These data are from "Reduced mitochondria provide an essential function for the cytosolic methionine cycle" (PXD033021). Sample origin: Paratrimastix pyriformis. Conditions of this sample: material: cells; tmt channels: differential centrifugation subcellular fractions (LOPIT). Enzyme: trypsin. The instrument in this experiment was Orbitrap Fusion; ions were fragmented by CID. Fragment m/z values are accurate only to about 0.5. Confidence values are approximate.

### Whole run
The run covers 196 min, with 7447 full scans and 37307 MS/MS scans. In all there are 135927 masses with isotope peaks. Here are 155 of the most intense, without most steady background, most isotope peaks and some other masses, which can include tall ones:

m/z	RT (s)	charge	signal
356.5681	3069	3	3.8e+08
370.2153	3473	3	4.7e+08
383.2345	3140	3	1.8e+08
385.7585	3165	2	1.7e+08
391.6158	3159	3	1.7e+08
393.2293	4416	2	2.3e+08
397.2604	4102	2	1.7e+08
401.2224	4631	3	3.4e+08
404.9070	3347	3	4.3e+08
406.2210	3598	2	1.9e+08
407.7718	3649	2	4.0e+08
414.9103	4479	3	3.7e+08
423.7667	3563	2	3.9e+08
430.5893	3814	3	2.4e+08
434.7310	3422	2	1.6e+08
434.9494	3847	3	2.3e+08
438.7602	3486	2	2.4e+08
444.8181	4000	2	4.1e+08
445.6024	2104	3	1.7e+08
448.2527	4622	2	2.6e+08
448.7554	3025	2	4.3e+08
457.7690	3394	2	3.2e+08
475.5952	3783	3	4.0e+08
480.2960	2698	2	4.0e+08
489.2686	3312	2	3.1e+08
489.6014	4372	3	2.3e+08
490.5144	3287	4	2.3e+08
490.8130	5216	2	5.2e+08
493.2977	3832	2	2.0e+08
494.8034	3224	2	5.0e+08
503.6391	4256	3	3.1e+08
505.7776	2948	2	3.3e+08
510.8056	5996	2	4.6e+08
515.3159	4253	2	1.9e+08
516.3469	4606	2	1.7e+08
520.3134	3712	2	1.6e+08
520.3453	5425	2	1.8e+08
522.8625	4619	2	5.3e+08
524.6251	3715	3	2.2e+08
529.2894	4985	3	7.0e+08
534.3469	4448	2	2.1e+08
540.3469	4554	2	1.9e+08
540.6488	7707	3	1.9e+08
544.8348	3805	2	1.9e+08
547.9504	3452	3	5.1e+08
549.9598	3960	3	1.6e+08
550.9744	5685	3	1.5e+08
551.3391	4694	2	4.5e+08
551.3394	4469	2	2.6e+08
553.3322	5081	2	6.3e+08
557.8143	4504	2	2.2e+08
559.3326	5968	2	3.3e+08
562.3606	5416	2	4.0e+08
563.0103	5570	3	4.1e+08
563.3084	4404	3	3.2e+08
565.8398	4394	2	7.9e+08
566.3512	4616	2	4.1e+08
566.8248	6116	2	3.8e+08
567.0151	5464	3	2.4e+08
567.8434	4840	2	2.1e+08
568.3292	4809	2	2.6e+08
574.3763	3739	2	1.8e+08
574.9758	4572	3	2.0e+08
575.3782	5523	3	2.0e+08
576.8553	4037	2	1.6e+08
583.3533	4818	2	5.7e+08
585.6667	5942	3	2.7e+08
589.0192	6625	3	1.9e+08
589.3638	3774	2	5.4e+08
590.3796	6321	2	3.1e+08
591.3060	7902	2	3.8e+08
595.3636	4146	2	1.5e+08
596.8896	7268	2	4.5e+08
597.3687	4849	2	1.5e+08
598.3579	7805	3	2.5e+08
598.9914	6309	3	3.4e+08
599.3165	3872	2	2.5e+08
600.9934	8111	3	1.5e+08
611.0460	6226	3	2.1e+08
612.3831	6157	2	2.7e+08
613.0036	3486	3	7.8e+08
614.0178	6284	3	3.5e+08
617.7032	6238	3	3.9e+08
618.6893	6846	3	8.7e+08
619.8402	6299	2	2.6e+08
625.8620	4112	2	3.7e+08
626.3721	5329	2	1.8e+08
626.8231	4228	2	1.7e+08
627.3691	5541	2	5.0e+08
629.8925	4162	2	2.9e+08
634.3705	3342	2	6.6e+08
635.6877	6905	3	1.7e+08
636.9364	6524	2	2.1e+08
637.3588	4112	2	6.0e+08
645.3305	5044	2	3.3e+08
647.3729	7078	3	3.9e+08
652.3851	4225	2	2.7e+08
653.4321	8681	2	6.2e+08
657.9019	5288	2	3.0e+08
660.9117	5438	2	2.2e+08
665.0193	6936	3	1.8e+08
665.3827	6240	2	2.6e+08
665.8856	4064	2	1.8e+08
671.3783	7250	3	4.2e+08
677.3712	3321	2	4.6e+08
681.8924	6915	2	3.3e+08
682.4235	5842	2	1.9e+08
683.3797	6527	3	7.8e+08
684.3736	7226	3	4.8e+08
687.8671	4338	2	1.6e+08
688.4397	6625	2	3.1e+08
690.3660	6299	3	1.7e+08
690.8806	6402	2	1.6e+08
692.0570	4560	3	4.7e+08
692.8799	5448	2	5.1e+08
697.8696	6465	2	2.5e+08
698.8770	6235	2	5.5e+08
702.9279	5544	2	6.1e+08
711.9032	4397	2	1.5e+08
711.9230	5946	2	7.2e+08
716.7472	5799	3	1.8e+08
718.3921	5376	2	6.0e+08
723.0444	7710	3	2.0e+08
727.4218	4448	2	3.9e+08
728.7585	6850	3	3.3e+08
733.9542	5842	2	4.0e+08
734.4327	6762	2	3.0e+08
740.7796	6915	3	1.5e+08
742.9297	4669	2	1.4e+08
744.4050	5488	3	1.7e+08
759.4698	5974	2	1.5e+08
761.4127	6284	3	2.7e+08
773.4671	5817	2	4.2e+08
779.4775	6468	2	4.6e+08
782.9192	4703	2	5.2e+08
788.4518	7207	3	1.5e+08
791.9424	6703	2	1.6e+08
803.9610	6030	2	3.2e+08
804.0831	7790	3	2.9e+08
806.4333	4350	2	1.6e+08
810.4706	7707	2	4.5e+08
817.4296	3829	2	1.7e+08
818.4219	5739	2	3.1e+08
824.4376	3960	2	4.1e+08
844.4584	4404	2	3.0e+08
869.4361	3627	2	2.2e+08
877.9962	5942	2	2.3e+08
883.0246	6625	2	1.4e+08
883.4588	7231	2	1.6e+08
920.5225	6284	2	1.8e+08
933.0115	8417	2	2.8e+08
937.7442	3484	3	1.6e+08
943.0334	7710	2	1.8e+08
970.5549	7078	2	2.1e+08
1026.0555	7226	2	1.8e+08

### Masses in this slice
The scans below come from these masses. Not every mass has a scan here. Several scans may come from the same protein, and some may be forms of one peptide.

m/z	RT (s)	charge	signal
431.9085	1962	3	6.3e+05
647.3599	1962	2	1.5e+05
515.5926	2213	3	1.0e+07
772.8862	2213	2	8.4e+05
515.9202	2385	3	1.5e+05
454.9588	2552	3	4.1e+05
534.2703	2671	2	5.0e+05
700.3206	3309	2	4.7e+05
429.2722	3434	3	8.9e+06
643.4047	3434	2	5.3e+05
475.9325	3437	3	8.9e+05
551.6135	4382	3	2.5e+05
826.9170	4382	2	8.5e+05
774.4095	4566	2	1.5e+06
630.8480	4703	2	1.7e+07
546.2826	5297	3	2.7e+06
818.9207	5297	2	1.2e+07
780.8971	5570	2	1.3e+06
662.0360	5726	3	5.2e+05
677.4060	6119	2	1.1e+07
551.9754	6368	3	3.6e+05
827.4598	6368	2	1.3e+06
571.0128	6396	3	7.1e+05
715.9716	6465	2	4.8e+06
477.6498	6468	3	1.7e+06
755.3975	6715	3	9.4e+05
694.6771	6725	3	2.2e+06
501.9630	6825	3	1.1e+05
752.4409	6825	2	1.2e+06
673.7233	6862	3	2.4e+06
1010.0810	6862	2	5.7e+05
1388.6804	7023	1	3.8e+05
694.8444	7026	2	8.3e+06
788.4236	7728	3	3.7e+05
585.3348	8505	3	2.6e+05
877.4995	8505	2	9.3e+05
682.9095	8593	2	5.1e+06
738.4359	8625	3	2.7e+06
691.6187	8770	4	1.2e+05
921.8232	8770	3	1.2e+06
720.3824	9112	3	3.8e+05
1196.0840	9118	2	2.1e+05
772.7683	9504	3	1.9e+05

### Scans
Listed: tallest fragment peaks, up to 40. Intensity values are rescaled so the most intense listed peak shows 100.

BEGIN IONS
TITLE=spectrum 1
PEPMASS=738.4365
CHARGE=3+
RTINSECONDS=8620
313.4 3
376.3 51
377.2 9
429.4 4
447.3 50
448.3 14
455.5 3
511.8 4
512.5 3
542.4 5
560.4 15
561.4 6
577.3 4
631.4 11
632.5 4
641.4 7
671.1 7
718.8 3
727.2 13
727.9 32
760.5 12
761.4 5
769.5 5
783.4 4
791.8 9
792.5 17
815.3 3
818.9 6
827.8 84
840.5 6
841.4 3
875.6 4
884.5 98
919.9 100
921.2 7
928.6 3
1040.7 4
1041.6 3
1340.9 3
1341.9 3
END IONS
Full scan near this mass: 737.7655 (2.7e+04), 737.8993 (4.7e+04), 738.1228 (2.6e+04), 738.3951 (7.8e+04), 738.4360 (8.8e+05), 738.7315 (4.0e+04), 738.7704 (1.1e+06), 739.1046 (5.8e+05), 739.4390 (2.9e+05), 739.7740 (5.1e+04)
Proposed peptide: [+229.1629]-LQAVQASIDGQLEALAK[+229.1629]
Probability correct: 99%
From: RING-type E3 ubiquitin transferase (PAPYR_300, A0ABQ8UZ66)
Fragment ions: 376.3 (y1); 377.2 (y1 isotope); 447.3 (y2); 448.3 (y2 isotope); 511.8 (b8-H2O^2+); 560.4 (y3); 561.4 (y3 isotope); 631.4 (y4); 632.5 (y4 isotope); 641.4 (b4); 671.1 (b11^2+); 727.9 (b12^2+); 760.5 (y5); 761.4 (y5 isotope); 769.5 (b5); 791.8 (b13^2+); 827.8 (b14^2+); 840.5 (b6); 841.4 (b6 isotope); 884.5 (b15^2+); 919.9 (b16^2+); 1040.7 (b8)

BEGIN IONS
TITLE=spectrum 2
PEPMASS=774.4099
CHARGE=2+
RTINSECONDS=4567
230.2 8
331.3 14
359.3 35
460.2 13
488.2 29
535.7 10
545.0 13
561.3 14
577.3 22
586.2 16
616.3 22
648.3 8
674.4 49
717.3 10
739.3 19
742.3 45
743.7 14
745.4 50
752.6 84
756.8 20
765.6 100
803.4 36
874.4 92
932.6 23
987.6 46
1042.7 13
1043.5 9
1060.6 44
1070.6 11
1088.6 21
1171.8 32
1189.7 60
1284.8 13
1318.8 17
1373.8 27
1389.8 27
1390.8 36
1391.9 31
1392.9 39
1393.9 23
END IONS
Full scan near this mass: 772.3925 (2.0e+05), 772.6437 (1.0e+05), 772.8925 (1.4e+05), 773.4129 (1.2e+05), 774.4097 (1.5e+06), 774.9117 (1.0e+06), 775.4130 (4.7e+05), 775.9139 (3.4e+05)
Proposed peptide: [+229.1629]-EEQEEITTLAR
Probability correct: 99%
From: Septum-promoting GTP-binding protein 1 (PAPYR_1248, A0ABQ8UVF3)
Fragment ions: 331.3 (a1); 359.3 (y3 or b1); 460.2 (y4 or a2); 488.2 (b2); 561.3 (y5); 616.3 (b3); 674.4 (y6); 717.3 (a4); 745.4 (b4); 765.6 (p-H2O^2+); 803.4 (y7); 874.4 (b5); 932.6 (y8); 987.6 (b6); 1042.7 (y9-H2O); 1043.5 (y9-H2O isotope); 1060.6 (y9); 1070.6 (b7-H2O); 1088.6 (b7); 1189.7 (y10); 1284.8 (b9-H2O); 1373.8 (b10)

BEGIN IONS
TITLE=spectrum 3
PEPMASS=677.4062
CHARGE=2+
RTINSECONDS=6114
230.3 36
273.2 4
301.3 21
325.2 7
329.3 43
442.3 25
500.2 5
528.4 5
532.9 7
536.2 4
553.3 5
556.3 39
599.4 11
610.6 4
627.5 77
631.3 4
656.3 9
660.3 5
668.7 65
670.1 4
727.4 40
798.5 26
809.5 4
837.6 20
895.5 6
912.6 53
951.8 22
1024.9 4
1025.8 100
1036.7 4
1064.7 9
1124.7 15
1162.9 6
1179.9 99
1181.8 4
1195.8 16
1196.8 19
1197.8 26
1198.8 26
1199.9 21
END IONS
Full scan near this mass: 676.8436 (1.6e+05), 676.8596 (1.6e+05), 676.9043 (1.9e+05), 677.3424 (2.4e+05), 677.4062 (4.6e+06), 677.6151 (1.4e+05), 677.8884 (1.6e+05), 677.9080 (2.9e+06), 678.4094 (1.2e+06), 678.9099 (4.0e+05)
Proposed peptide: [+229.1629]-VLNAPLNLDR
Probability correct: 99%
From: Septum-promoting GTP-binding protein 1 (PAPYR_1248, A0ABQ8UVF3)
Fragment ions: 273.2 (y2-NH3); 301.3 (a1); 329.3 (b1); 442.3 (b2); 500.2 (y4-NH3); 528.4 (a3); 556.3 (b3); 599.4 (a4); 610.6 (b4-NH3); 627.5 (b4); 668.7 (p-H2O^2+); 727.4 (y6); 798.5 (y7); 809.5 (a6); 837.6 (b6); 895.5 (y8-NH3); 912.6 (y8); 951.8 (b7); 1025.8 (y9); 1036.7 (a8); 1064.7 (b8); 1162.9 (b9-NH3); 1179.9 (b9)

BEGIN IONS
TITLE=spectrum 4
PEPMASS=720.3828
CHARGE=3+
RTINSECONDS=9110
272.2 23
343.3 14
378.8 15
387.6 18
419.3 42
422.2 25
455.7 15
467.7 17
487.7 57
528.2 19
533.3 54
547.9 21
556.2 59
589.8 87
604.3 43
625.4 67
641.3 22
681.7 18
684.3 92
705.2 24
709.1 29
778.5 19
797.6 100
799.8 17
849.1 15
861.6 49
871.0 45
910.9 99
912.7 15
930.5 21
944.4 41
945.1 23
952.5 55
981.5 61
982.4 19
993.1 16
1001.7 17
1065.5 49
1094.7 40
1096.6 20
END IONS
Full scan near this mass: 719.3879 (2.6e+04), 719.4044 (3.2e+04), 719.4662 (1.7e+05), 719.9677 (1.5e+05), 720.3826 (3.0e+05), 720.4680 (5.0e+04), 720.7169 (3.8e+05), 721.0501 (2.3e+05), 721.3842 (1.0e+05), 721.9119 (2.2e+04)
Proposed peptide: [+229.1629]-C[+57.0215]VDTSC[+57.0215]ILALLQHFPR
Probability correct: 99%
From: Phosphatidylinositol-glycan biosynthesis class X protein (PAPYR_8301, A0ABQ8UB01)
Fragment ions: 272.2 (y2); 419.3 (y3); 547.9 (y9^2+); 556.2 (y4); 589.8 (b8^2+); 604.3 (b3); 625.4 (b9^2+); 681.7 (b10^2+); 684.3 (y5); 778.5 (y13^2+); 797.6 (y6); 871.0 (b13^2+); 944.4 (b14^2+); 952.5 (b6); 981.5 (y8); 982.4 (y8 isotope); 993.1 (b15^2+); 1065.5 (b7); 1094.7 (y9)

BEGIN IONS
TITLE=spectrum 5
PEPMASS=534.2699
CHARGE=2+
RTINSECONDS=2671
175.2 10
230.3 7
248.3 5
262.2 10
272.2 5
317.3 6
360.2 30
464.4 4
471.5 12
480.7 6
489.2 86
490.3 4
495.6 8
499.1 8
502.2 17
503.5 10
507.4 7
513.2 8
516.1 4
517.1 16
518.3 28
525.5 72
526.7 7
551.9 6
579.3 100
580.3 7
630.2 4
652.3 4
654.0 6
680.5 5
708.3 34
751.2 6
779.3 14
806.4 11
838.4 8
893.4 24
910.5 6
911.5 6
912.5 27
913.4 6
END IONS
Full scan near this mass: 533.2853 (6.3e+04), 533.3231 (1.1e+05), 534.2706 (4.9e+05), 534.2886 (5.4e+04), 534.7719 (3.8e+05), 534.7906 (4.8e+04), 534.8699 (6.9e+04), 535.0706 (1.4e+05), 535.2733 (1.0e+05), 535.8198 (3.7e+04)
Proposed peptide: [+229.1629]-SFDEANR
Probability correct: 99%
From: urocanate hydratase (PAPYR_5116, A0ABQ8UQS3)
Fragment ions: 175.2 (y1); 272.2 (y2-NH3); 317.3 (b1); 360.2 (y3); 464.4 (b2); 489.2 (y4); 490.3 (y4 isotope); 525.5 (p-H2O^2+); 579.3 (b3); 580.3 (b3 isotope); 708.3 (b4); 779.3 (b5); 893.4 (b6)

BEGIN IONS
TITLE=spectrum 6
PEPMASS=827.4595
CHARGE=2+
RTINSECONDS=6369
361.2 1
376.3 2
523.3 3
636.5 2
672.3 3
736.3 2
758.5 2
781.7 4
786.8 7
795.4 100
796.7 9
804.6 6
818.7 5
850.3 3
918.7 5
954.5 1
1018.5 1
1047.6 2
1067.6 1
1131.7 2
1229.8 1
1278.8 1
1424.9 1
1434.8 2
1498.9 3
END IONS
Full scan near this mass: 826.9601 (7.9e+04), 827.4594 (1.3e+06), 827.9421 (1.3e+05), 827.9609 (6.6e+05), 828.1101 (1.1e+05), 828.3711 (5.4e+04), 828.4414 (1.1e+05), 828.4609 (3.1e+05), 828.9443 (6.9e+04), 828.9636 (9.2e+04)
Proposed peptide: [+229.1629]-MM[+15.9949]VENPALFK[+229.1629]
Probability correct: 85%
Lower-ranked matches: [+229.1629]-M[+15.9949]MVENPALFK[+229.1629] (15%)
From: urocanate hydratase (PAPYR_5116, A0ABQ8UQS3)
Fragment ions for the leading candidate: 361.2 (b1); 376.3 (y1); 523.3 (y2); 636.5 (y3); 736.3 (b4); 804.6 (y5); 818.7 (p-H2O^2+); 850.3 (b5); 918.7 (y6); 1018.5 (b7); 1131.7 (b8)

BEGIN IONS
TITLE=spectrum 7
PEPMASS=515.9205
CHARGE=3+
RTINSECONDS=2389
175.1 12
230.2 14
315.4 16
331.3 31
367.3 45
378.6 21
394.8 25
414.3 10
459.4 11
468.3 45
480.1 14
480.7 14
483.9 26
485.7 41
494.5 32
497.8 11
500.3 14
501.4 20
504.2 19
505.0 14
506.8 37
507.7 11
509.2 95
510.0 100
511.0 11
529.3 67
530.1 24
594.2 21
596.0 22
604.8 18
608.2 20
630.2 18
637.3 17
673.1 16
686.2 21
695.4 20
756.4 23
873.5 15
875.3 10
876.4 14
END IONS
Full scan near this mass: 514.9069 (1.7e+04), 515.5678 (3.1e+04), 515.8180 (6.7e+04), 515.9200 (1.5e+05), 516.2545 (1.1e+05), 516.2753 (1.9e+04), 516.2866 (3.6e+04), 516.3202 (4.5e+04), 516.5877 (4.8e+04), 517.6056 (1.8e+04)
Proposed peptide: [+229.1629]-AIN[+0.9840]TC[+57.0215]C[+57.0215]QHGVR
Probability correct: 99%
From: urocanate hydratase (PAPYR_5116, A0ABQ8UQS3)
Fragment ions: 175.1 (y1); 331.3 (y3); 414.3 (b2); 468.3 (y4); 501.4 (a3); 509.2 (y8^2+); 510.0 (p-H2O^3+); 529.3 (b3); 530.1 (b3 isotope); 608.2 (b8^2+); 630.2 (b4); 637.3 (b9^2+); 686.2 (b10^2+); 756.4 (y6)

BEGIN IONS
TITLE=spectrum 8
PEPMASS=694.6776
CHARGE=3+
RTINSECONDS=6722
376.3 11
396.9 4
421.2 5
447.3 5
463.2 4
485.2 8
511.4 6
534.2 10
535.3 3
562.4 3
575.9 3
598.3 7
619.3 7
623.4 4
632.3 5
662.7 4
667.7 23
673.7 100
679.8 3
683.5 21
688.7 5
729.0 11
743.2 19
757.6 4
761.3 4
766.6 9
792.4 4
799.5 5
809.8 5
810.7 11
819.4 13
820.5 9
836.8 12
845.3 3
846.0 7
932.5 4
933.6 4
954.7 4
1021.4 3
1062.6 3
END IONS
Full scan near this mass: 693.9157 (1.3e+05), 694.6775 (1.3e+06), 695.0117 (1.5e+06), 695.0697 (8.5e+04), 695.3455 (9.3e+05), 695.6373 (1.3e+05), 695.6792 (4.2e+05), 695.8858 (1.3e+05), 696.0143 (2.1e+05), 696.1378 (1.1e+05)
Proposed peptide: [+229.1629]-EFLAELENDGHIYM[+15.9949]R
Probability correct: 99%
From: urocanate hydratase (PAPYR_5116, A0ABQ8UQS3)
Fragment ions: 485.2 (y3); 511.4 (y8^2+); 575.9 (y9^2+); 598.3 (y4); 619.3 (b3); 632.3 (y10^2+); 743.2 (b11^2+); 792.4 (y6); 799.5 (b12^2+); 819.4 (b5); 820.5 (b5 isotope); 932.5 (b6); 1021.4 (y8)

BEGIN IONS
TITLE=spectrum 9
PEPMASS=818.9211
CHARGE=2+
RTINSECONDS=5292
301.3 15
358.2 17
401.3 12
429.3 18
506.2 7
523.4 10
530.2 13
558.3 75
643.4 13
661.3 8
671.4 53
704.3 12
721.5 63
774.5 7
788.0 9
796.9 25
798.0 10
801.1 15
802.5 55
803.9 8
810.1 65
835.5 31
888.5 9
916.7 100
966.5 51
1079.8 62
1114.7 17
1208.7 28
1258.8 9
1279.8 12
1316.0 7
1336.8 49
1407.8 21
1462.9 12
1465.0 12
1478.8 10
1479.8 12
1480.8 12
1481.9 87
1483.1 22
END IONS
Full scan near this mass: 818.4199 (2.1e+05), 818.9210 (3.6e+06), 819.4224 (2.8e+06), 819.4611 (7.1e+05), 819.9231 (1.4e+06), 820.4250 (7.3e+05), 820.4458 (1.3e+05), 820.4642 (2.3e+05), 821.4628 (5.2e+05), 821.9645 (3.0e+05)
Proposed peptide: [+229.1629]-AGAEIMNPTGSGFR
Probability correct: 99%
From: urocanate hydratase (PAPYR_5116, A0ABQ8UQS3)
Fragment ions: 301.3 (b1); 358.2 (b2); 401.3 (a3); 429.3 (b3); 506.2 (y5-NH3); 523.4 (y5); 530.2 (a4); 558.3 (b4); 643.4 (a5); 671.4 (b5); 704.3 (y7-NH3); 721.5 (y7); 774.5 (a6); 802.5 (b6); 810.1 (p-H2O^2+); 835.5 (y8); 888.5 (a7); 916.7 (b7); 966.5 (y9); 1079.8 (y10); 1114.7 (b9); 1208.7 (y11); 1258.8 (b11); 1279.8 (y12); 1316.0 (b12); 1336.8 (y13); 1462.9 (b13)

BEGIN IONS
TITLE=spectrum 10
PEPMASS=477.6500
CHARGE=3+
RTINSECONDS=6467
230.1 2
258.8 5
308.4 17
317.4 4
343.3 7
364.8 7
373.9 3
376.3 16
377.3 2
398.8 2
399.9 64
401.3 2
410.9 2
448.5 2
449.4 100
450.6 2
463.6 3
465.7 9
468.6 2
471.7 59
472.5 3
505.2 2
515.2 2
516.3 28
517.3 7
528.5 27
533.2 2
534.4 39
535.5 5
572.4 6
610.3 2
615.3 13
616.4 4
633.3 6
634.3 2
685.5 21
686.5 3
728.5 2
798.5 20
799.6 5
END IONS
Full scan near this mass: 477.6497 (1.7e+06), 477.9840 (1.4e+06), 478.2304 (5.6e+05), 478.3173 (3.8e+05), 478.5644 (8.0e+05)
Proposed peptide: [+229.1629]-TAVAILVGTK[+229.1629]
Probability correct: 99%
From: Septum-promoting GTP-binding protein 1 (PAPYR_1248, A0ABQ8UVF3)
Fragment ions: 317.4 (y4^2+); 343.3 (b5^2+); 364.8 (y5-H2O^2+); 373.9 (y5^2+); 376.3 (y1); 377.3 (y1 isotope); 399.9 (b6^2+); 449.4 (b7^2+); 465.7 (y7^2+); 471.7 (p-H2O^3+); 516.3 (y3-H2O); 528.5 (b9^2+); 534.4 (y3); 535.5 (y3 isotope); 572.4 (b4); 615.3 (y4-H2O); 633.3 (y4); 634.3 (y4 isotope); 685.5 (b5); 686.5 (b5 isotope); 798.5 (b6); 799.6 (b6 isotope)

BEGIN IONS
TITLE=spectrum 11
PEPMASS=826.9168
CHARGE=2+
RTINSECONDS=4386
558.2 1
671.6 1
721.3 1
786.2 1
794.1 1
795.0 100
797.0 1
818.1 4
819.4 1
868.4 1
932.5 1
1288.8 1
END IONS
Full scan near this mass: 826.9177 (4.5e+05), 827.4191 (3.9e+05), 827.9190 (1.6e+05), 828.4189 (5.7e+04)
Proposed peptide: [+229.1629]-AGAEIM[+15.9949]NPTGSGFR
Probability correct: 90%
From: urocanate hydratase (PAPYR_5116, A0ABQ8UQS3)
Fragment ions: none made

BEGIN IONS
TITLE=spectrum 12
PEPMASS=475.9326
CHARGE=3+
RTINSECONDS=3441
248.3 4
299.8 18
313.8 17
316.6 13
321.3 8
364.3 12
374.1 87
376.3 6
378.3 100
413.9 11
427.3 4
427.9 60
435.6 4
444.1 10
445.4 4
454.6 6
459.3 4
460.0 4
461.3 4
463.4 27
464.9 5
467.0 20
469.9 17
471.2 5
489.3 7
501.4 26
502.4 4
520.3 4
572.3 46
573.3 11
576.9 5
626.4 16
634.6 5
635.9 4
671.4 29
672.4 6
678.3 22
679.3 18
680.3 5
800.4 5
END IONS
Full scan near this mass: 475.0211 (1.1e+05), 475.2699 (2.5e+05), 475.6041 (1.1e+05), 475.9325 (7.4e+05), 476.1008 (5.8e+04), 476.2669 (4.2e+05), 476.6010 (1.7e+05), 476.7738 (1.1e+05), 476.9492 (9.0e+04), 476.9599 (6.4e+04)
Proposed peptide: [+229.1629]-VC[+57.0215]HEVAGGLVR
Probability correct: 99%
From: Uncharacterized protein (PAPYR_4589, A0ABQ8UQA8)
Fragment ions: 313.8 (b3^2+); 378.3 (b4^2+); 427.3 (y4-NH3); 427.9 (b5^2+); 461.3 (a2); 463.4 (b6^2+); 471.2 (b2-H2O); 489.3 (b2); 501.4 (y5); 502.4 (y5 isotope); 520.3 (b8^2+); 572.3 (y6); 573.3 (y6 isotope); 576.9 (b9^2+); 626.4 (b3 or b10^2+); 671.4 (y7); 672.4 (y7 isotope); 800.4 (y8)

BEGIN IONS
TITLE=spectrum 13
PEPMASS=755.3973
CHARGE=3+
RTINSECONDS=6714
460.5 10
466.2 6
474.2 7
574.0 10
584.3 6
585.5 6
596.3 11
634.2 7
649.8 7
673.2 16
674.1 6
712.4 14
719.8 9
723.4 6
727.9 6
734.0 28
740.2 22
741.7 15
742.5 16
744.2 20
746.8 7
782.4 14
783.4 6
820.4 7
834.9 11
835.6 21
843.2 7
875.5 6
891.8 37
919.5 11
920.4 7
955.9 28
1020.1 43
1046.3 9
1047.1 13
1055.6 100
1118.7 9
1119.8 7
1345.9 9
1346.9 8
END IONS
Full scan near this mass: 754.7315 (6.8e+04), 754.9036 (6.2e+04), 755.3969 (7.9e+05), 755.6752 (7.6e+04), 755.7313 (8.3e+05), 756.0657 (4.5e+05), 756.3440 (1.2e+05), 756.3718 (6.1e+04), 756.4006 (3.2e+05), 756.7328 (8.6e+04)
Proposed peptide: [+229.1629]-LIQQYQDNLHWIQQAH
Probability correct: 99%
From: urocanate hydratase (PAPYR_5116, A0ABQ8UQS3)
Fragment ions: 460.5 (y7^2+); 466.2 (y4-NH3); 574.0 (y9^2+); 584.3 (b3); 596.3 (y5); 673.2 (b9^2+); 712.4 (b4); 782.4 (y6); 783.4 (y6 isotope); 834.9 (b11^2+); 875.5 (b5); 891.8 (b12^2+); 919.5 (y7); 920.4 (y7 isotope); 955.9 (b13^2+); 1046.3 (b15-H2O^2+); 1118.7 (b7); 1119.8 (b7 isotope); 1345.9 (b9); 1346.9 (b9 isotope)

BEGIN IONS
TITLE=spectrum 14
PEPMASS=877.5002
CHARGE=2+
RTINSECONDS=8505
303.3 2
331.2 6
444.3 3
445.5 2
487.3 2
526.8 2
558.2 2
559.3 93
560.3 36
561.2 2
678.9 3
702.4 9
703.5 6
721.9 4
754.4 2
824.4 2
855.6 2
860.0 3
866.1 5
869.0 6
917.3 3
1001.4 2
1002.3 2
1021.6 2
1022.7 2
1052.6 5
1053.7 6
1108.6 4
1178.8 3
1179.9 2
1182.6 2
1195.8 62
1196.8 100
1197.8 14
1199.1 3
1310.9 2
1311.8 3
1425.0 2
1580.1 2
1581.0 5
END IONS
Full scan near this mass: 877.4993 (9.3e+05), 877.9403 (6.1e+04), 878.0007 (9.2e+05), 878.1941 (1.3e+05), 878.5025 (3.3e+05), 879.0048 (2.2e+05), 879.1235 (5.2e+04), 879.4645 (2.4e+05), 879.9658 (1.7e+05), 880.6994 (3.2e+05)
Proposed peptide: [+229.1629]-TIDPPALDVLLSDR
Probability correct: 95%
From: Uncharacterized protein (PAPYR_4589, A0ABQ8UQA8)
Fragment ions: 303.3 (a1); 331.2 (b1); 444.3 (b2); 559.3 (b3); 560.3 (b3 isotope); 702.4 (y6); 824.4 (b6); 1052.6 (b8); 1178.8 (y11-NH3); 1179.9 (y11-NH3 isotope); 1195.8 (y11); 1580.1 (b13)

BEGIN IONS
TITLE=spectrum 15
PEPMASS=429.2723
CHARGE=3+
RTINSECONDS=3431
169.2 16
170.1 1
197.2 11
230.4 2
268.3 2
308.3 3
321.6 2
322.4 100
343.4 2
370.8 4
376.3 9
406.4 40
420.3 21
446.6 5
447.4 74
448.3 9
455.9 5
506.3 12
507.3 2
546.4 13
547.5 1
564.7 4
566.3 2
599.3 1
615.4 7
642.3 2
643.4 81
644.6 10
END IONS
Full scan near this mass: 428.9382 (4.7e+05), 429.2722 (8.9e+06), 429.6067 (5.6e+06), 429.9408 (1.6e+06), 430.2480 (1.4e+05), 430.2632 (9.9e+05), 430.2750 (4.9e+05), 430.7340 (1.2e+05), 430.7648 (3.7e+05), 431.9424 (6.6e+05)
Proposed peptide: [+229.1629]-IYHPVAK[+229.1629]
Probability correct: 99%
From: Crossover junction endonuclease MUS81 (PAPYR_3849, A0ABQ8UMU9)
Fragment ions: 322.4 (y4^2+ or b3^2+); 370.8 (b4^2+); 376.3 (y1); 420.3 (b5^2+); 447.4 (y2); 448.3 (y2 isotope); 455.9 (b6^2+); 506.3 (b2); 507.3 (b2 isotope); 546.4 (y3); 547.5 (y3 isotope); 615.4 (a3); 643.4 (b3 or y4)

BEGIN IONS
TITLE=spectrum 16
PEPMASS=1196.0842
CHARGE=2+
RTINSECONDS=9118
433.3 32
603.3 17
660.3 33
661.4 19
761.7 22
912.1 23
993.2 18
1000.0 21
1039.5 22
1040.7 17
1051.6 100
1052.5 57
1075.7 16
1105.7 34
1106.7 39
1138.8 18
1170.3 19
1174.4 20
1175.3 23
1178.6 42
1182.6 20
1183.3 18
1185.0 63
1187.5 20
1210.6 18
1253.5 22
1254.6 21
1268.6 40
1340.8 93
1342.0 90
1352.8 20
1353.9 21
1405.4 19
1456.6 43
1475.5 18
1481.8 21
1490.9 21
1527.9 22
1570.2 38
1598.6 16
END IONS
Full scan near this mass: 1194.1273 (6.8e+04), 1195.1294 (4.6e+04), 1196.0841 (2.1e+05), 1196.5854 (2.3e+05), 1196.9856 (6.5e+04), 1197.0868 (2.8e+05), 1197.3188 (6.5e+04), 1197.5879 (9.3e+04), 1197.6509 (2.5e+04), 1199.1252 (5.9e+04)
Proposed peptide: [+229.1629]-DGSQFTADMAVQTFLGNGFR
Probability correct: 60%
Lower-ranked matches: anything else (40%)
From: urocanate hydratase (PAPYR_5116, A0ABQ8UQS3), if the peptide is right
Fragment ions: 1039.5 (y9); 1051.6 (b8); 1052.5 (b8 isotope); 1138.8 (y10); 1182.6 (b9); 1253.5 (b10); 1254.6 (b10 isotope); 1340.8 (y12); 1342.0 (y12 isotope); 1352.8 (b11); 1353.9 (b11 isotope)

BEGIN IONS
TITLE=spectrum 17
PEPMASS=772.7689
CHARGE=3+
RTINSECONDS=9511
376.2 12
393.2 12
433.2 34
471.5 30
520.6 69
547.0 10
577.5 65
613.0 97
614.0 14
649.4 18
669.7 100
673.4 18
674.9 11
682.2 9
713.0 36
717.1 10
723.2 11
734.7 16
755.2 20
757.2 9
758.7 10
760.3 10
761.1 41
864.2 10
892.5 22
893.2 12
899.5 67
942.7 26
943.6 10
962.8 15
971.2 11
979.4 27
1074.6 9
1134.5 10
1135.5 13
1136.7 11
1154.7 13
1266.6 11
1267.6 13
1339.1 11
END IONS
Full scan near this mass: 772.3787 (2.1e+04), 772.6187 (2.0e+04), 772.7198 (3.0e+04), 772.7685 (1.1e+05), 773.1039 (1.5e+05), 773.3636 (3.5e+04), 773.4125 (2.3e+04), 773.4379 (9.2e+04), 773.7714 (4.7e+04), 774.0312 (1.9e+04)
Proposed peptide: [+229.1629]-AVAPMEIVLALSDQESGK[+229.1629]
Probability correct: 90%
From: Uncharacterized protein (PAPYR_4589, A0ABQ8UQA8)
Fragment ions: 376.2 (y1); 433.2 (y2); 471.5 (b7^2+ or b3); 520.6 (y3); 547.0 (y8^2+); 577.5 (b9^2+); 613.0 (b10^2+); 649.4 (y4); 669.7 (b11^2+); 713.0 (b12^2+); 892.5 (y6); 899.5 (b15^2+); 942.7 (b16^2+); 971.2 (b17^2+); 979.4 (y7); 1074.6 (y8-H2O)

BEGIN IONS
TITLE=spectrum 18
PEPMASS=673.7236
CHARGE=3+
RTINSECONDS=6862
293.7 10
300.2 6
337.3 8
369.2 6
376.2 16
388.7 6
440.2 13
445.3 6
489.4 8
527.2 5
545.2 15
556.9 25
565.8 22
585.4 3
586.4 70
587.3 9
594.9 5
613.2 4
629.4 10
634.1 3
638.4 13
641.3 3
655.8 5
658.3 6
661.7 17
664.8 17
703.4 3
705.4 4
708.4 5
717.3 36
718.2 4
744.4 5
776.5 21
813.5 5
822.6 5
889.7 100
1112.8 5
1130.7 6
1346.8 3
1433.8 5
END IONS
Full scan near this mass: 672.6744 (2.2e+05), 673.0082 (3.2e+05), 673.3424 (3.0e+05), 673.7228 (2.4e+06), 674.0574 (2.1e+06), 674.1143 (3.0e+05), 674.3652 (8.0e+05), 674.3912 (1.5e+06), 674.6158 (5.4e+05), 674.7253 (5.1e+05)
Proposed peptide: [+229.1629]-YQLAALPSDSASPLK[+229.1629]
Probability correct: 99%
From: Phosphatidylinositol-glycan biosynthesis class X protein (PAPYR_8301, A0ABQ8UB01)
Fragment ions: 293.7 (y3^2+); 337.3 (y4^2+); 376.2 (y1); 489.4 (y2); 556.9 (y9-H2O^2+); 565.8 (y9^2+); 586.4 (y3); 587.3 (y3 isotope); 594.9 (b9^2+); 629.4 (b10-H2O^2+); 638.4 (b10^2+); 658.3 (y11^2+); 664.8 (b11-H2O^2+); 705.4 (b4); 708.4 (b12-H2O^2+); 717.3 (b12^2+); 744.4 (y5); 776.5 (b5); 822.6 (b14^2+); 889.7 (b6); 1130.7 (y9); 1346.8 (b11); 1433.8 (b12)

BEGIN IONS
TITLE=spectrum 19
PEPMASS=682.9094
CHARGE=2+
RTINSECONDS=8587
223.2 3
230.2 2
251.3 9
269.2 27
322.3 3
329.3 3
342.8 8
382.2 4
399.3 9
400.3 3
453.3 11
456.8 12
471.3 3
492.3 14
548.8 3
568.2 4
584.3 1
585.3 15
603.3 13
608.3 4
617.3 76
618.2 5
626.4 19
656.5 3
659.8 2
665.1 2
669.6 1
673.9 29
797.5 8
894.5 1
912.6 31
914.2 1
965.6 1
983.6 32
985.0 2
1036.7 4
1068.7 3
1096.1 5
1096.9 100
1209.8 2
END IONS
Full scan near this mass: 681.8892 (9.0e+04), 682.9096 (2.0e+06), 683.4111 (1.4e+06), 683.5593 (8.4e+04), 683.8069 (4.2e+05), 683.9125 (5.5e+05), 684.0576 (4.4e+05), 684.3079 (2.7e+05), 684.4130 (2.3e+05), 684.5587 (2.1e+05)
Proposed peptide: [+229.1629]-VAANVLDALHL
Probability correct: 99%
From: urocanate hydratase (PAPYR_5116, A0ABQ8UQS3)
Fragment ions: 251.3 (y2-H2O); 269.2 (y2); 329.3 (b1); 400.3 (b2); 453.3 (y4 or b3-H2O); 471.3 (b3); 585.3 (b4); 617.3 (b10^2+); 656.5 (a5); 673.9 (p-H2O^2+); 797.5 (b6); 912.6 (b7); 983.6 (b8); 1036.7 (y10); 1068.7 (a9); 1096.9 (b9)

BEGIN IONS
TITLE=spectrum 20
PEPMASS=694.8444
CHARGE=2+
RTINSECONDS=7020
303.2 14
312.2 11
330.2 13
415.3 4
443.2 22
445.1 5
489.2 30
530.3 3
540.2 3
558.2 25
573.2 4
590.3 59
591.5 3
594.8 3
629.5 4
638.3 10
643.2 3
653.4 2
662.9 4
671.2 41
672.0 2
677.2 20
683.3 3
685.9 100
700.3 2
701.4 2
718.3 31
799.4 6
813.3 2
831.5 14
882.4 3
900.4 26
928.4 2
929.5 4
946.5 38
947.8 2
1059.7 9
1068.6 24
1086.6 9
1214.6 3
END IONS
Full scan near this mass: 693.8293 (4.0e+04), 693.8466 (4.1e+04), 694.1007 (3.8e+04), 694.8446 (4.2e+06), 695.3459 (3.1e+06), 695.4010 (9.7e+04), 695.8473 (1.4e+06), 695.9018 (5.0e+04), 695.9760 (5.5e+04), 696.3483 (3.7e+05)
Proposed peptide: [+42.0106]-ASEIDLQTWQR
Probability correct: 99%
From: urocanate hydratase (PAPYR_5116, A0ABQ8UQS3)
Fragment ions: 303.2 (y2); 312.2 (b3-H2O); 330.2 (b3); 415.3 (a4); 443.2 (b4); 489.2 (y3); 540.2 (b5-H2O); 558.2 (b5); 573.2 (y4-NH3); 590.3 (y4); 594.8 (y9^2+); 629.5 (y10-H2O^2+); 638.3 (y10^2+); 643.2 (a6); 653.4 (b6-H2O); 671.2 (b6); 672.0 (b6 isotope); 685.9 (p-H2O^2+); 700.3 (y5-H2O); 718.3 (y5); 799.4 (b7); 813.3 (y6-H2O); 831.5 (y6); 882.4 (b8-H2O); 900.4 (b8); 928.4 (y7-H2O); 929.5 (y7-NH3); 946.5 (y7); 1059.7 (y8); 1068.6 (b9-H2O); 1086.6 (b9); 1214.6 (b10)

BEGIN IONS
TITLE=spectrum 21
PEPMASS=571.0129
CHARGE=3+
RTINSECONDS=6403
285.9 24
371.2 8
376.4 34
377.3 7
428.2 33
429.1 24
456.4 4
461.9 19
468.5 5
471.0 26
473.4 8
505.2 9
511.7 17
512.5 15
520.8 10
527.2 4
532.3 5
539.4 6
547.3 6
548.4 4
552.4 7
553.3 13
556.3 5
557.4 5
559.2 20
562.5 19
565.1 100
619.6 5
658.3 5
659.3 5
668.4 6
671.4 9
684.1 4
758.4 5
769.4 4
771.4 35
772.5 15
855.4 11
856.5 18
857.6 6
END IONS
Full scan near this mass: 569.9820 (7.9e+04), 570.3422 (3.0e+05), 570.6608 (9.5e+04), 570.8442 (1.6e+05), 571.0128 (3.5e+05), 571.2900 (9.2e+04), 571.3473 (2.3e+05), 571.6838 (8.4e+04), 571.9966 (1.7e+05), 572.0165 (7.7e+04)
Proposed peptide: [+229.1629]-SMPIIPTATPPK[+229.1629]
Probability correct: 90%
From: Uncharacterized protein (PAPYR_4589, A0ABQ8UQA8)
Fragment ions: 285.9 (y3^2+); 376.4 (y1); 377.3 (y1 isotope); 456.4 (y2-NH3); 461.9 (y7-H2O^2+); 471.0 (y7^2+); 473.4 (y2); 511.7 (b8-H2O^2+); 520.8 (b8^2+); 552.4 (y3-H2O); 553.3 (y3-NH3); 562.5 (b9-H2O^2+); 565.1 (p-H2O^3+); 658.3 (b4); 668.4 (b11^2+); 671.4 (y4); 771.4 (b5); 772.5 (b5 isotope)

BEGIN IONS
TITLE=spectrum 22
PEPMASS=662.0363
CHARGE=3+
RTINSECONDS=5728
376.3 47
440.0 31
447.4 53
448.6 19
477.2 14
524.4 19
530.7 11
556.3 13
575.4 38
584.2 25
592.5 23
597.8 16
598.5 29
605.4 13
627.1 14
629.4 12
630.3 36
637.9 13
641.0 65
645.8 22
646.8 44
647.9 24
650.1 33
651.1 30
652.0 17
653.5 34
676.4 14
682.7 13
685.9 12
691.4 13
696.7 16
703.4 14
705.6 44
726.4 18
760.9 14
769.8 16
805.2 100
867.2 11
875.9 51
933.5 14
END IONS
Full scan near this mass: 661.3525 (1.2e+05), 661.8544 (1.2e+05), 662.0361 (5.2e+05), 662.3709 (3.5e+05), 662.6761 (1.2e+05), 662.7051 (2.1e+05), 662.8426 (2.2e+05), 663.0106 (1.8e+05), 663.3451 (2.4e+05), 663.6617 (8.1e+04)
Proposed peptide: [+229.1629]-VYLSAGLGGM[+15.9949]SGAQAK[+229.1629]
Probability correct: 90%
From: urocanate hydratase (PAPYR_5116, A0ABQ8UQS3)
Fragment ions: 376.3 (y1); 447.4 (y2); 524.4 (b9^2+); 575.4 (y3); 597.8 (b10^2+); 605.4 (b3); 629.4 (y4-NH3); 646.8 (y12^2+); 703.4 (y5); 705.6 (b13^2+); 769.8 (b14^2+); 805.2 (b15^2+); 933.5 (b7)

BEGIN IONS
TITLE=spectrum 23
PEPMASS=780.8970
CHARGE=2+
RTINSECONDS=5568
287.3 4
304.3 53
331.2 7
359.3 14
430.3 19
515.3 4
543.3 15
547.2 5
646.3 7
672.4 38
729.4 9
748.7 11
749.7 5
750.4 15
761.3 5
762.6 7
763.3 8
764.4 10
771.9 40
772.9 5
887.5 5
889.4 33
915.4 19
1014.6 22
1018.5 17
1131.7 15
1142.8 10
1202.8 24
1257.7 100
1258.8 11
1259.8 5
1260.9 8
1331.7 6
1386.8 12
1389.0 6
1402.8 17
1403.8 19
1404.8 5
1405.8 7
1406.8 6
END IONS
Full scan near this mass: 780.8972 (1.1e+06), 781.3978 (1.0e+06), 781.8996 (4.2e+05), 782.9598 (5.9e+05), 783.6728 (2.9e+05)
Proposed peptide: [+229.1629]-EAIEGWVQDER
Probability correct: 99%
From: Uncharacterized protein (PAPYR_4589, A0ABQ8UQA8)
Fragment ions: 287.3 (y2-NH3); 304.3 (y2); 331.2 (a1); 359.3 (b1); 430.3 (b2); 515.3 (a3); 543.3 (b3); 547.2 (y4); 646.3 (y5); 672.4 (b4); 729.4 (b5); 771.9 (p-H2O^2+); 887.5 (a6); 889.4 (y7); 915.4 (b6); 1014.6 (b7); 1018.5 (y8); 1131.7 (y9); 1142.8 (b8); 1202.8 (y10); 1257.7 (b9); 1258.8 (b9 isotope); 1386.8 (b10)

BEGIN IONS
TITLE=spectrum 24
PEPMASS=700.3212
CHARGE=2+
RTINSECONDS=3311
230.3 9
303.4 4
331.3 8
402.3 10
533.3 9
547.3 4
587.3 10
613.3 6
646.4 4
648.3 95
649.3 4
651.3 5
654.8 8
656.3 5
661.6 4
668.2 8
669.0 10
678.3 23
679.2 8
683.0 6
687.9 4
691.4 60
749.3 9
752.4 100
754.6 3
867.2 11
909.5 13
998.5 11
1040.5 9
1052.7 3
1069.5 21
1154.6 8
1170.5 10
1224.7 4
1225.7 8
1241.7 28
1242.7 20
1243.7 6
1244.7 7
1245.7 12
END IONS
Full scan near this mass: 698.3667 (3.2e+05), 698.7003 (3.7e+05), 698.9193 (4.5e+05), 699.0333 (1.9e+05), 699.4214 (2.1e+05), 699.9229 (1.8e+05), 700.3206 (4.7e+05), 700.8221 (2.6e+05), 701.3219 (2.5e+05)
Proposed peptide: [+229.1629]-TAMDTC[+57.0215]MNAR
Probability correct: 99%
From: Uncharacterized protein (PAPYR_4589, A0ABQ8UQA8)
Fragment ions: 303.4 (a1); 331.3 (b1); 402.3 (b2); 533.3 (b3); 648.3 (b4); 649.3 (b4 isotope); 651.3 (y5); 691.4 (p-H2O^2+); 749.3 (b5); 752.4 (y6); 909.5 (b6); 998.5 (y8); 1040.5 (b7); 1069.5 (y9); 1154.6 (b8); 1225.7 (b9)

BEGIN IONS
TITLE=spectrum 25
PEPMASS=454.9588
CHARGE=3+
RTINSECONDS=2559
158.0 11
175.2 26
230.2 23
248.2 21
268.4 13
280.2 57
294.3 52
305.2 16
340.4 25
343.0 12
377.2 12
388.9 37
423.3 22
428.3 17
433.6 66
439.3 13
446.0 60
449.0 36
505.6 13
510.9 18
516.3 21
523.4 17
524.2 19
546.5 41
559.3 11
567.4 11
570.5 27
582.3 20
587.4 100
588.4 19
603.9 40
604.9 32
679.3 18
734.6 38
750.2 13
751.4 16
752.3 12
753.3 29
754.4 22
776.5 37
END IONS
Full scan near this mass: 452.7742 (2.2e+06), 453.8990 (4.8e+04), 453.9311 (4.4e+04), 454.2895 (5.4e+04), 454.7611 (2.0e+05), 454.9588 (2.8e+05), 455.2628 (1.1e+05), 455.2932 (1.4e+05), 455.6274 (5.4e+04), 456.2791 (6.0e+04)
Proposed peptide: [+229.1629]-K[+229.1629]PPPAAAPR
Probability correct: 99%
From: RING-type E3 ubiquitin transferase (PAPYR_300, A0ABQ8UZ66)
Fragment ions: 158.0 (y1-NH3); 175.2 (y1); 294.3 (b1^2+); 340.4 (y7^2+); 343.0 (y3 or b2^2+); 388.9 (y8^2+); 449.0 (p-H2O^3+); 510.9 (b6^2+); 546.5 (b7^2+); 559.3 (a1); 582.3 (y6); 587.4 (b1); 588.4 (b1 isotope); 679.3 (y7); 776.5 (y8)

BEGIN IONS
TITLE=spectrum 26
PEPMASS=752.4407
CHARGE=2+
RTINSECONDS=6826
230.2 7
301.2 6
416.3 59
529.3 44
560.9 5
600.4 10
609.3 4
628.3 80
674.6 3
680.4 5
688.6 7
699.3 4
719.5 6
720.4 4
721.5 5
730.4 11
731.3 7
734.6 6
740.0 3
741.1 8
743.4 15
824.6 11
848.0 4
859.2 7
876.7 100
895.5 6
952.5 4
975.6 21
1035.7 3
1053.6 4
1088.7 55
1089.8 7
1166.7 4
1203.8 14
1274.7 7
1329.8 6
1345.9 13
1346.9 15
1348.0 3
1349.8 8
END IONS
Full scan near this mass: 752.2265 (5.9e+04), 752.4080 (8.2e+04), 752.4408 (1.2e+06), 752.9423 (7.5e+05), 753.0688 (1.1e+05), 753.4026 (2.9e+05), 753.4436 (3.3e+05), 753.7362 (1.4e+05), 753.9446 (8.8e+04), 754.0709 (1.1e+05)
Proposed peptide: [+229.1629]-ADLVPVAGTLYR
Probability correct: 99%
From: Uncharacterized protein (PAPYR_4589, A0ABQ8UQA8)
Fragment ions: 301.2 (b1); 416.3 (b2); 529.3 (b3); 600.4 (a4); 609.3 (y5); 628.3 (b4); 680.4 (y6); 743.4 (p-H2O^2+); 824.6 (b6); 876.7 (y8); 895.5 (b7); 952.5 (b8); 975.6 (y9); 1035.7 (b9-H2O); 1053.6 (b9); 1088.7 (y10); 1089.8 (y10 isotope); 1166.7 (b10); 1203.8 (y11); 1329.8 (b11)

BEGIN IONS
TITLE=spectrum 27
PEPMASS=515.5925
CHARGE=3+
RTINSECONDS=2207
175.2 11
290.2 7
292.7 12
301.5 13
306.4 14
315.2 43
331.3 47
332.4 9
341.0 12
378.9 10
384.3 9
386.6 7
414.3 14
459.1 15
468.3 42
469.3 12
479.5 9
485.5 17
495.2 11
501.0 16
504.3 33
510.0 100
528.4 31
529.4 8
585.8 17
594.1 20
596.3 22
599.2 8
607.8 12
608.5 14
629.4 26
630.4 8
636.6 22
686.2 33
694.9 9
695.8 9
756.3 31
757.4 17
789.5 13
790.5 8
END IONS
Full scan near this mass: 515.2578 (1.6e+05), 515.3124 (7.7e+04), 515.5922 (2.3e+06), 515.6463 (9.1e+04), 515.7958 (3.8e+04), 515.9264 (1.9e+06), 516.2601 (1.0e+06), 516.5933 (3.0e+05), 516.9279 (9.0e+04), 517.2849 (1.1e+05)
Relative to scan 7, this peptide measures about 0.98 Da lighter. Shared peaks include scan 7's b2, b8^2+, b10^2+, y1, y3, y4 and y6.
Proposed peptide: [+229.1629]-AINTC[+57.0215]C[+57.0215]QHGVR
Probability correct: 99%
From: urocanate hydratase (PAPYR_5116, A0ABQ8UQS3)
Fragment ions: 175.2 (y1); 315.2 (b4^2+); 331.3 (y3); 378.9 (y6^2+); 414.3 (b2); 468.3 (y4); 469.3 (y4 isotope); 510.0 (p-H2O^3+); 528.4 (b3); 529.4 (b3 isotope); 596.3 (y5); 607.8 (b8^2+); 629.4 (b4); 630.4 (b4 isotope); 636.6 (b9^2+); 686.2 (b10^2+); 756.3 (y6); 757.4 (y6 isotope); 789.5 (b5); 790.5 (b5 isotope)

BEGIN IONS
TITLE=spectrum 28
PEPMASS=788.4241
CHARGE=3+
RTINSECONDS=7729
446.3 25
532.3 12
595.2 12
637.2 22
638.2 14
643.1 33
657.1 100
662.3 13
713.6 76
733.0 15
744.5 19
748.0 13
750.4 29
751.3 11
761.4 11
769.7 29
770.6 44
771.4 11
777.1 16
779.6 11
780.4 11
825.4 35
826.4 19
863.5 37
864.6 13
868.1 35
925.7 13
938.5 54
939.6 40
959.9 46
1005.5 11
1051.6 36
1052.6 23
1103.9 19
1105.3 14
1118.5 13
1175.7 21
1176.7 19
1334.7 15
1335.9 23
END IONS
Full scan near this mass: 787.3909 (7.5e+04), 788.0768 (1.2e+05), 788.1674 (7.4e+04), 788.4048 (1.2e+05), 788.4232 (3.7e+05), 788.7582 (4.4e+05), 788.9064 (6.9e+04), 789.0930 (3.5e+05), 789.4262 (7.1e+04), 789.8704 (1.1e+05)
Proposed peptide: [+229.1629]-DVTAQFNLGHLIYTDSLAR
Probability correct: 99%
From: Uncharacterized protein (PAPYR_4589, A0ABQ8UQA8)
Fragment ions: 446.3 (y4); 595.2 (y10^2+); 657.1 (b10^2+); 662.3 (y6); 713.6 (b11^2+); 744.5 (b5); 825.4 (y7); 826.4 (y7 isotope); 863.5 (a6); 938.5 (y8); 939.6 (y8 isotope); 959.9 (b15^2+); 1005.5 (b7); 1051.6 (y9); 1052.6 (y9 isotope); 1118.5 (b8); 1175.7 (b9); 1176.7 (b9 isotope)

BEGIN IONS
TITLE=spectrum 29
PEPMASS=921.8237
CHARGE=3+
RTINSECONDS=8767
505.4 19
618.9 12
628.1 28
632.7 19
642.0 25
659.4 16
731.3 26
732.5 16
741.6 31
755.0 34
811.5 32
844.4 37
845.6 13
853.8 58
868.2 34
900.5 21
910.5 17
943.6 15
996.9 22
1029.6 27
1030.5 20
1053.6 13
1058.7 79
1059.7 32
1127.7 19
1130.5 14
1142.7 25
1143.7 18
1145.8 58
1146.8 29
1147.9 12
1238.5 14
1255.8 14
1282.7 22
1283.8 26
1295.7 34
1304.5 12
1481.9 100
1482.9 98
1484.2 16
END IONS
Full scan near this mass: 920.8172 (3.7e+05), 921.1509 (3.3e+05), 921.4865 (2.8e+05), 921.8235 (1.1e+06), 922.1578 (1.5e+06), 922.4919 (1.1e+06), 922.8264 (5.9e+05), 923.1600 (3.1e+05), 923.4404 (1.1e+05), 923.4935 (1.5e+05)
Proposed peptide: [+229.1629]-FGAPELVDSHPELLEQLNALADR
Probability correct: 99%
From: Uncharacterized protein (PAPYR_4589, A0ABQ8UQA8)
Fragment ions: 505.4 (b3); 642.0 (b10^2+); 659.4 (y6); 731.3 (b5); 732.5 (b5 isotope); 741.6 (y13^2+); 755.0 (b12^2+); 811.5 (b13^2+); 844.4 (b6); 845.6 (b6 isotope); 853.8 (y15^2+); 868.2 (b14^2+); 900.5 (y8); 943.6 (b7); 996.9 (b16^2+); 1029.6 (y9); 1030.5 (y9 isotope); 1058.7 (b8); 1059.7 (b8 isotope); 1127.7 (b9-H2O); 1130.5 (y20^2+); 1142.7 (y10); 1143.7 (y10 isotope); 1145.8 (b19^2+ or b9); 1255.8 (y11); 1282.7 (b10); 1481.9 (y13); 1482.9 (y13 isotope)

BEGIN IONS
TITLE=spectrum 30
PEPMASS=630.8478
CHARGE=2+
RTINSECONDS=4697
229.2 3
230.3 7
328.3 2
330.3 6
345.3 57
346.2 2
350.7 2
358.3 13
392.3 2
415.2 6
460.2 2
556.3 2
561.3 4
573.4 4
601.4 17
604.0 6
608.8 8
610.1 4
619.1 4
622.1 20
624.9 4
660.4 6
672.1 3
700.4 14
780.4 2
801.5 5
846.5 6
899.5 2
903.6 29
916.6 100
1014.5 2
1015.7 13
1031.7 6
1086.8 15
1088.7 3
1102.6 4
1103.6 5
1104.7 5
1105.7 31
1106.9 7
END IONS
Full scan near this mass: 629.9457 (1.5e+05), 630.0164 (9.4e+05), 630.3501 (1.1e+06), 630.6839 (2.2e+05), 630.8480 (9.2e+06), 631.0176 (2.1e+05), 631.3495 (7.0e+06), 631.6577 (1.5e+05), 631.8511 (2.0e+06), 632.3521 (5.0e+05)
Proposed peptide: [+229.1629]-QGWVTDVAR
Probability correct: 99%
From: urocanate hydratase (PAPYR_5116, A0ABQ8UQS3)
Fragment ions: 229.2 (y2-NH3); 328.3 (y3-NH3); 330.3 (a1); 345.3 (y3); 358.3 (b1); 415.2 (b2); 460.2 (y4); 561.3 (y5); 573.4 (a3); 601.4 (b3); 622.1 (p-H2O^2+); 660.4 (y6); 700.4 (b4); 801.5 (b5); 846.5 (y7); 899.5 (b6-NH3); 903.6 (y8); 916.6 (b6); 1015.7 (b7); 1086.8 (b8)

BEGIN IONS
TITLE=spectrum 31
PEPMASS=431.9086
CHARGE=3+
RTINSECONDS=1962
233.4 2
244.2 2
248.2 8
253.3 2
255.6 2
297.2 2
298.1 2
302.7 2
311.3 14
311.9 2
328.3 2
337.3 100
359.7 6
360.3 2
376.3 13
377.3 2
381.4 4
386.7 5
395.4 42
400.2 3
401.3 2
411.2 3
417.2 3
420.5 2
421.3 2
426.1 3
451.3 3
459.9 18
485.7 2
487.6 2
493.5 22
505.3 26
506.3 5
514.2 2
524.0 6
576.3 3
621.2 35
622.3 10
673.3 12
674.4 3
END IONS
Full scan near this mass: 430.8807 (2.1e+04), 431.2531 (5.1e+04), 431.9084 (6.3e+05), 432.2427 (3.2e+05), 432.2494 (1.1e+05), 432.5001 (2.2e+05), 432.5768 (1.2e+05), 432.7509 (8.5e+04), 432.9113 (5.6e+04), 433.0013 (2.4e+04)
Proposed peptide: NHQLQPAEK[+229.1629]
Probability correct: 99%
From: urocanate hydratase (PAPYR_5116, A0ABQ8UQS3)
Fragment ions: 311.3 (b5^2+); 337.3 (y4^2+); 359.7 (b6^2+); 376.3 (y1); 377.3 (y1 isotope); 395.4 (b7^2+); 459.9 (b8^2+); 505.3 (y2); 506.3 (y2 isotope); 576.3 (y3); 621.2 (b5); 622.3 (b5 isotope); 673.3 (y4); 674.4 (y4 isotope)

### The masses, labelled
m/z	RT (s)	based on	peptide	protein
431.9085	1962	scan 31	NHQLQPAEK[+229.1629]	urocanate hydratase (A0ABQ8UQS3)
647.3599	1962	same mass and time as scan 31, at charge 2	NHQLQPAEK[+229.1629]	urocanate hydratase (A0ABQ8UQS3)
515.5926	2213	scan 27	[+229.1629]-AINTC[+57.0215]C[+57.0215]QHGVR	urocanate hydratase (A0ABQ8UQS3)
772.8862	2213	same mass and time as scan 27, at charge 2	[+229.1629]-AINTC[+57.0215]C[+57.0215]QHGVR	urocanate hydratase (A0ABQ8UQS3)
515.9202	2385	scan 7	[+229.1629]-AIN[+0.9840]TC[+57.0215]C[+57.0215]QHGVR	urocanate hydratase (A0ABQ8UQS3)
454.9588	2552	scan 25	[+229.1629]-K[+229.1629]PPPAAAPR	RING-type E3 ubiquitin transferase (A0ABQ8UZ66)
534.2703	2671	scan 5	[+229.1629]-SFDEANR	urocanate hydratase (A0ABQ8UQS3)
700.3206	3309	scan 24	[+229.1629]-TAMDTC[+57.0215]MNAR	Uncharacterized protein (A0ABQ8UQA8)
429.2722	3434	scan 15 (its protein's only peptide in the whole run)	[+229.1629]-IYHPVAK[+229.1629]	Crossover junction endonuclease MUS81 (A0ABQ8UMU9) (rests on one peptide)
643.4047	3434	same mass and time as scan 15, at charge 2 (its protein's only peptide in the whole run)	[+229.1629]-IYHPVAK[+229.1629]	Crossover junction endonuclease MUS81 (A0ABQ8UMU9) (rests on one peptide)
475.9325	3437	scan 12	[+229.1629]-VC[+57.0215]HEVAGGLVR	Uncharacterized protein (A0ABQ8UQA8)
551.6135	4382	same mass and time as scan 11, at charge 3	[+229.1629]-AGAEIM[+15.9949]NPTGSGFR	urocanate hydratase (A0ABQ8UQS3)
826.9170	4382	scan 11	[+229.1629]-AGAEIM[+15.9949]NPTGSGFR	urocanate hydratase (A0ABQ8UQS3)
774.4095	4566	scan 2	[+229.1629]-EEQEEITTLAR	Septum-promoting GTP-binding protein 1 (A0ABQ8UVF3)
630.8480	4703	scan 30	[+229.1629]-QGWVTDVAR	urocanate hydratase (A0ABQ8UQS3)
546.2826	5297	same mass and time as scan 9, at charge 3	[+229.1629]-AGAEIMNPTGSGFR	urocanate hydratase (A0ABQ8UQS3)
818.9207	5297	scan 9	[+229.1629]-AGAEIMNPTGSGFR	urocanate hydratase (A0ABQ8UQS3)
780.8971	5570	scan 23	[+229.1629]-EAIEGWVQDER	Uncharacterized protein (A0ABQ8UQA8)
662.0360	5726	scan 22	[+229.1629]-VYLSAGLGGM[+15.9949]SGAQAK[+229.1629]	urocanate hydratase (A0ABQ8UQS3)
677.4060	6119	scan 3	[+229.1629]-VLNAPLNLDR	Septum-promoting GTP-binding protein 1 (A0ABQ8UVF3)
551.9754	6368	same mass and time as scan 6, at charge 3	[+229.1629]-MM[+15.9949]VENPALFK[+229.1629] (site uncertain)	urocanate hydratase (A0ABQ8UQS3)
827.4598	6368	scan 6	[+229.1629]-MM[+15.9949]VENPALFK[+229.1629] (site uncertain)	urocanate hydratase (A0ABQ8UQS3)
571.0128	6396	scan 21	[+229.1629]-SMPIIPTATPPK[+229.1629]	Uncharacterized protein (A0ABQ8UQA8)
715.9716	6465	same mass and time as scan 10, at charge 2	[+229.1629]-TAVAILVGTK[+229.1629]	Septum-promoting GTP-binding protein 1 (A0ABQ8UVF3)
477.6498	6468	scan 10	[+229.1629]-TAVAILVGTK[+229.1629]	Septum-promoting GTP-binding protein 1 (A0ABQ8UVF3)
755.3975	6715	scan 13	[+229.1629]-LIQQYQDNLHWIQQAH	urocanate hydratase (A0ABQ8UQS3)
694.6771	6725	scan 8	[+229.1629]-EFLAELENDGHIYM[+15.9949]R	urocanate hydratase (A0ABQ8UQS3)
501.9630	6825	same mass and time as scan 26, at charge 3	[+229.1629]-ADLVPVAGTLYR	Uncharacterized protein (A0ABQ8UQA8)
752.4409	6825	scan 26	[+229.1629]-ADLVPVAGTLYR	Uncharacterized protein (A0ABQ8UQA8)
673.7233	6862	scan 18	[+229.1629]-YQLAALPSDSASPLK[+229.1629]	Phosphatidylinositol-glycan biosynthesis class X protein (A0ABQ8UB01)
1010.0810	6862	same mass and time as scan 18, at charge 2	[+229.1629]-YQLAALPSDSASPLK[+229.1629]	Phosphatidylinositol-glycan biosynthesis class X protein (A0ABQ8UB01)
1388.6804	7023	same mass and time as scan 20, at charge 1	[+42.0106]-ASEIDLQTWQR	urocanate hydratase (A0ABQ8UQS3)
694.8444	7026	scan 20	[+42.0106]-ASEIDLQTWQR	urocanate hydratase (A0ABQ8UQS3)
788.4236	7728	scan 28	[+229.1629]-DVTAQFNLGHLIYTDSLAR	Uncharacterized protein (A0ABQ8UQA8)
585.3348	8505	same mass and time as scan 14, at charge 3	[+229.1629]-TIDPPALDVLLSDR	Uncharacterized protein (A0ABQ8UQA8)
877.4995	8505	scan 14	[+229.1629]-TIDPPALDVLLSDR	Uncharacterized protein (A0ABQ8UQA8)
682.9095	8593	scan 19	[+229.1629]-VAANVLDALHL	urocanate hydratase (A0ABQ8UQS3)
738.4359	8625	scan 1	[+229.1629]-LQAVQASIDGQLEALAK[+229.1629]	RING-type E3 ubiquitin transferase (A0ABQ8UZ66)
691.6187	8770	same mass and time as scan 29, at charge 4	[+229.1629]-FGAPELVDSHPELLEQLNALADR	Uncharacterized protein (A0ABQ8UQA8)
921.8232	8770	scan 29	[+229.1629]-FGAPELVDSHPELLEQLNALADR	Uncharacterized protein (A0ABQ8UQA8)
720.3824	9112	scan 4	[+229.1629]-C[+57.0215]VDTSC[+57.0215]ILALLQHFPR	Phosphatidylinositol-glycan biosynthesis class X protein (A0ABQ8UB01)
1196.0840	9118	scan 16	[+229.1629]-DGSQFTADMAVQTFLGNGFR (uncertain)	urocanate hydratase (A0ABQ8UQS3), if the peptide is right
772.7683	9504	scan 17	[+229.1629]-AVAPMEIVLALSDQESGK[+229.1629]	Uncharacterized protein (A0ABQ8UQA8)

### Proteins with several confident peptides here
- Scans 1 and 25: 2 peptides of RING-type E3 ubiquitin transferase (PAPYR_300, A0ABQ8UZ66). These scans cover residues 11-19 and 529-545 of its 1088 residues.
- Scans 2, 3 and 10: 3 peptides of Septum-promoting GTP-binding protein 1 (PAPYR_1248, A0ABQ8UVF3). These scans cover residues 111-120, 130-140 and 172-181 of its 907 residues.
- Scans 4 and 18: 2 peptides of Phosphatidylinositol-glycan biosynthesis class X protein (PAPYR_8301, A0ABQ8UB01). These scans cover residues 104-119 and 183-197 of its 307 residues.
- Scans 5, 6, 7, 8, 9, 11, 13, 19, 20, 22, 27, 30 and 31: 11 peptides of urocanate hydratase (PAPYR_5116, A0ABQ8UQS3). These scans cover residues 2-12, 39-47, 69-83, 242-257, 282-290, 358-374, 387-397, 412-425, 489-504 and 669-679 of its 679 residues. Scan 16 may belong here too.
- Scans 12, 14, 17, 21, 23, 24, 26, 28 and 29: 9 peptides of Uncharacterized protein (PAPYR_4589, A0ABQ8UQA8). These scans cover residues 305-315, 345-358, 400-418, 1296-1313, 1819-1830, 2156-2165, 2234-2245, 2590-2600 and 3195-3217 of its 3415 residues.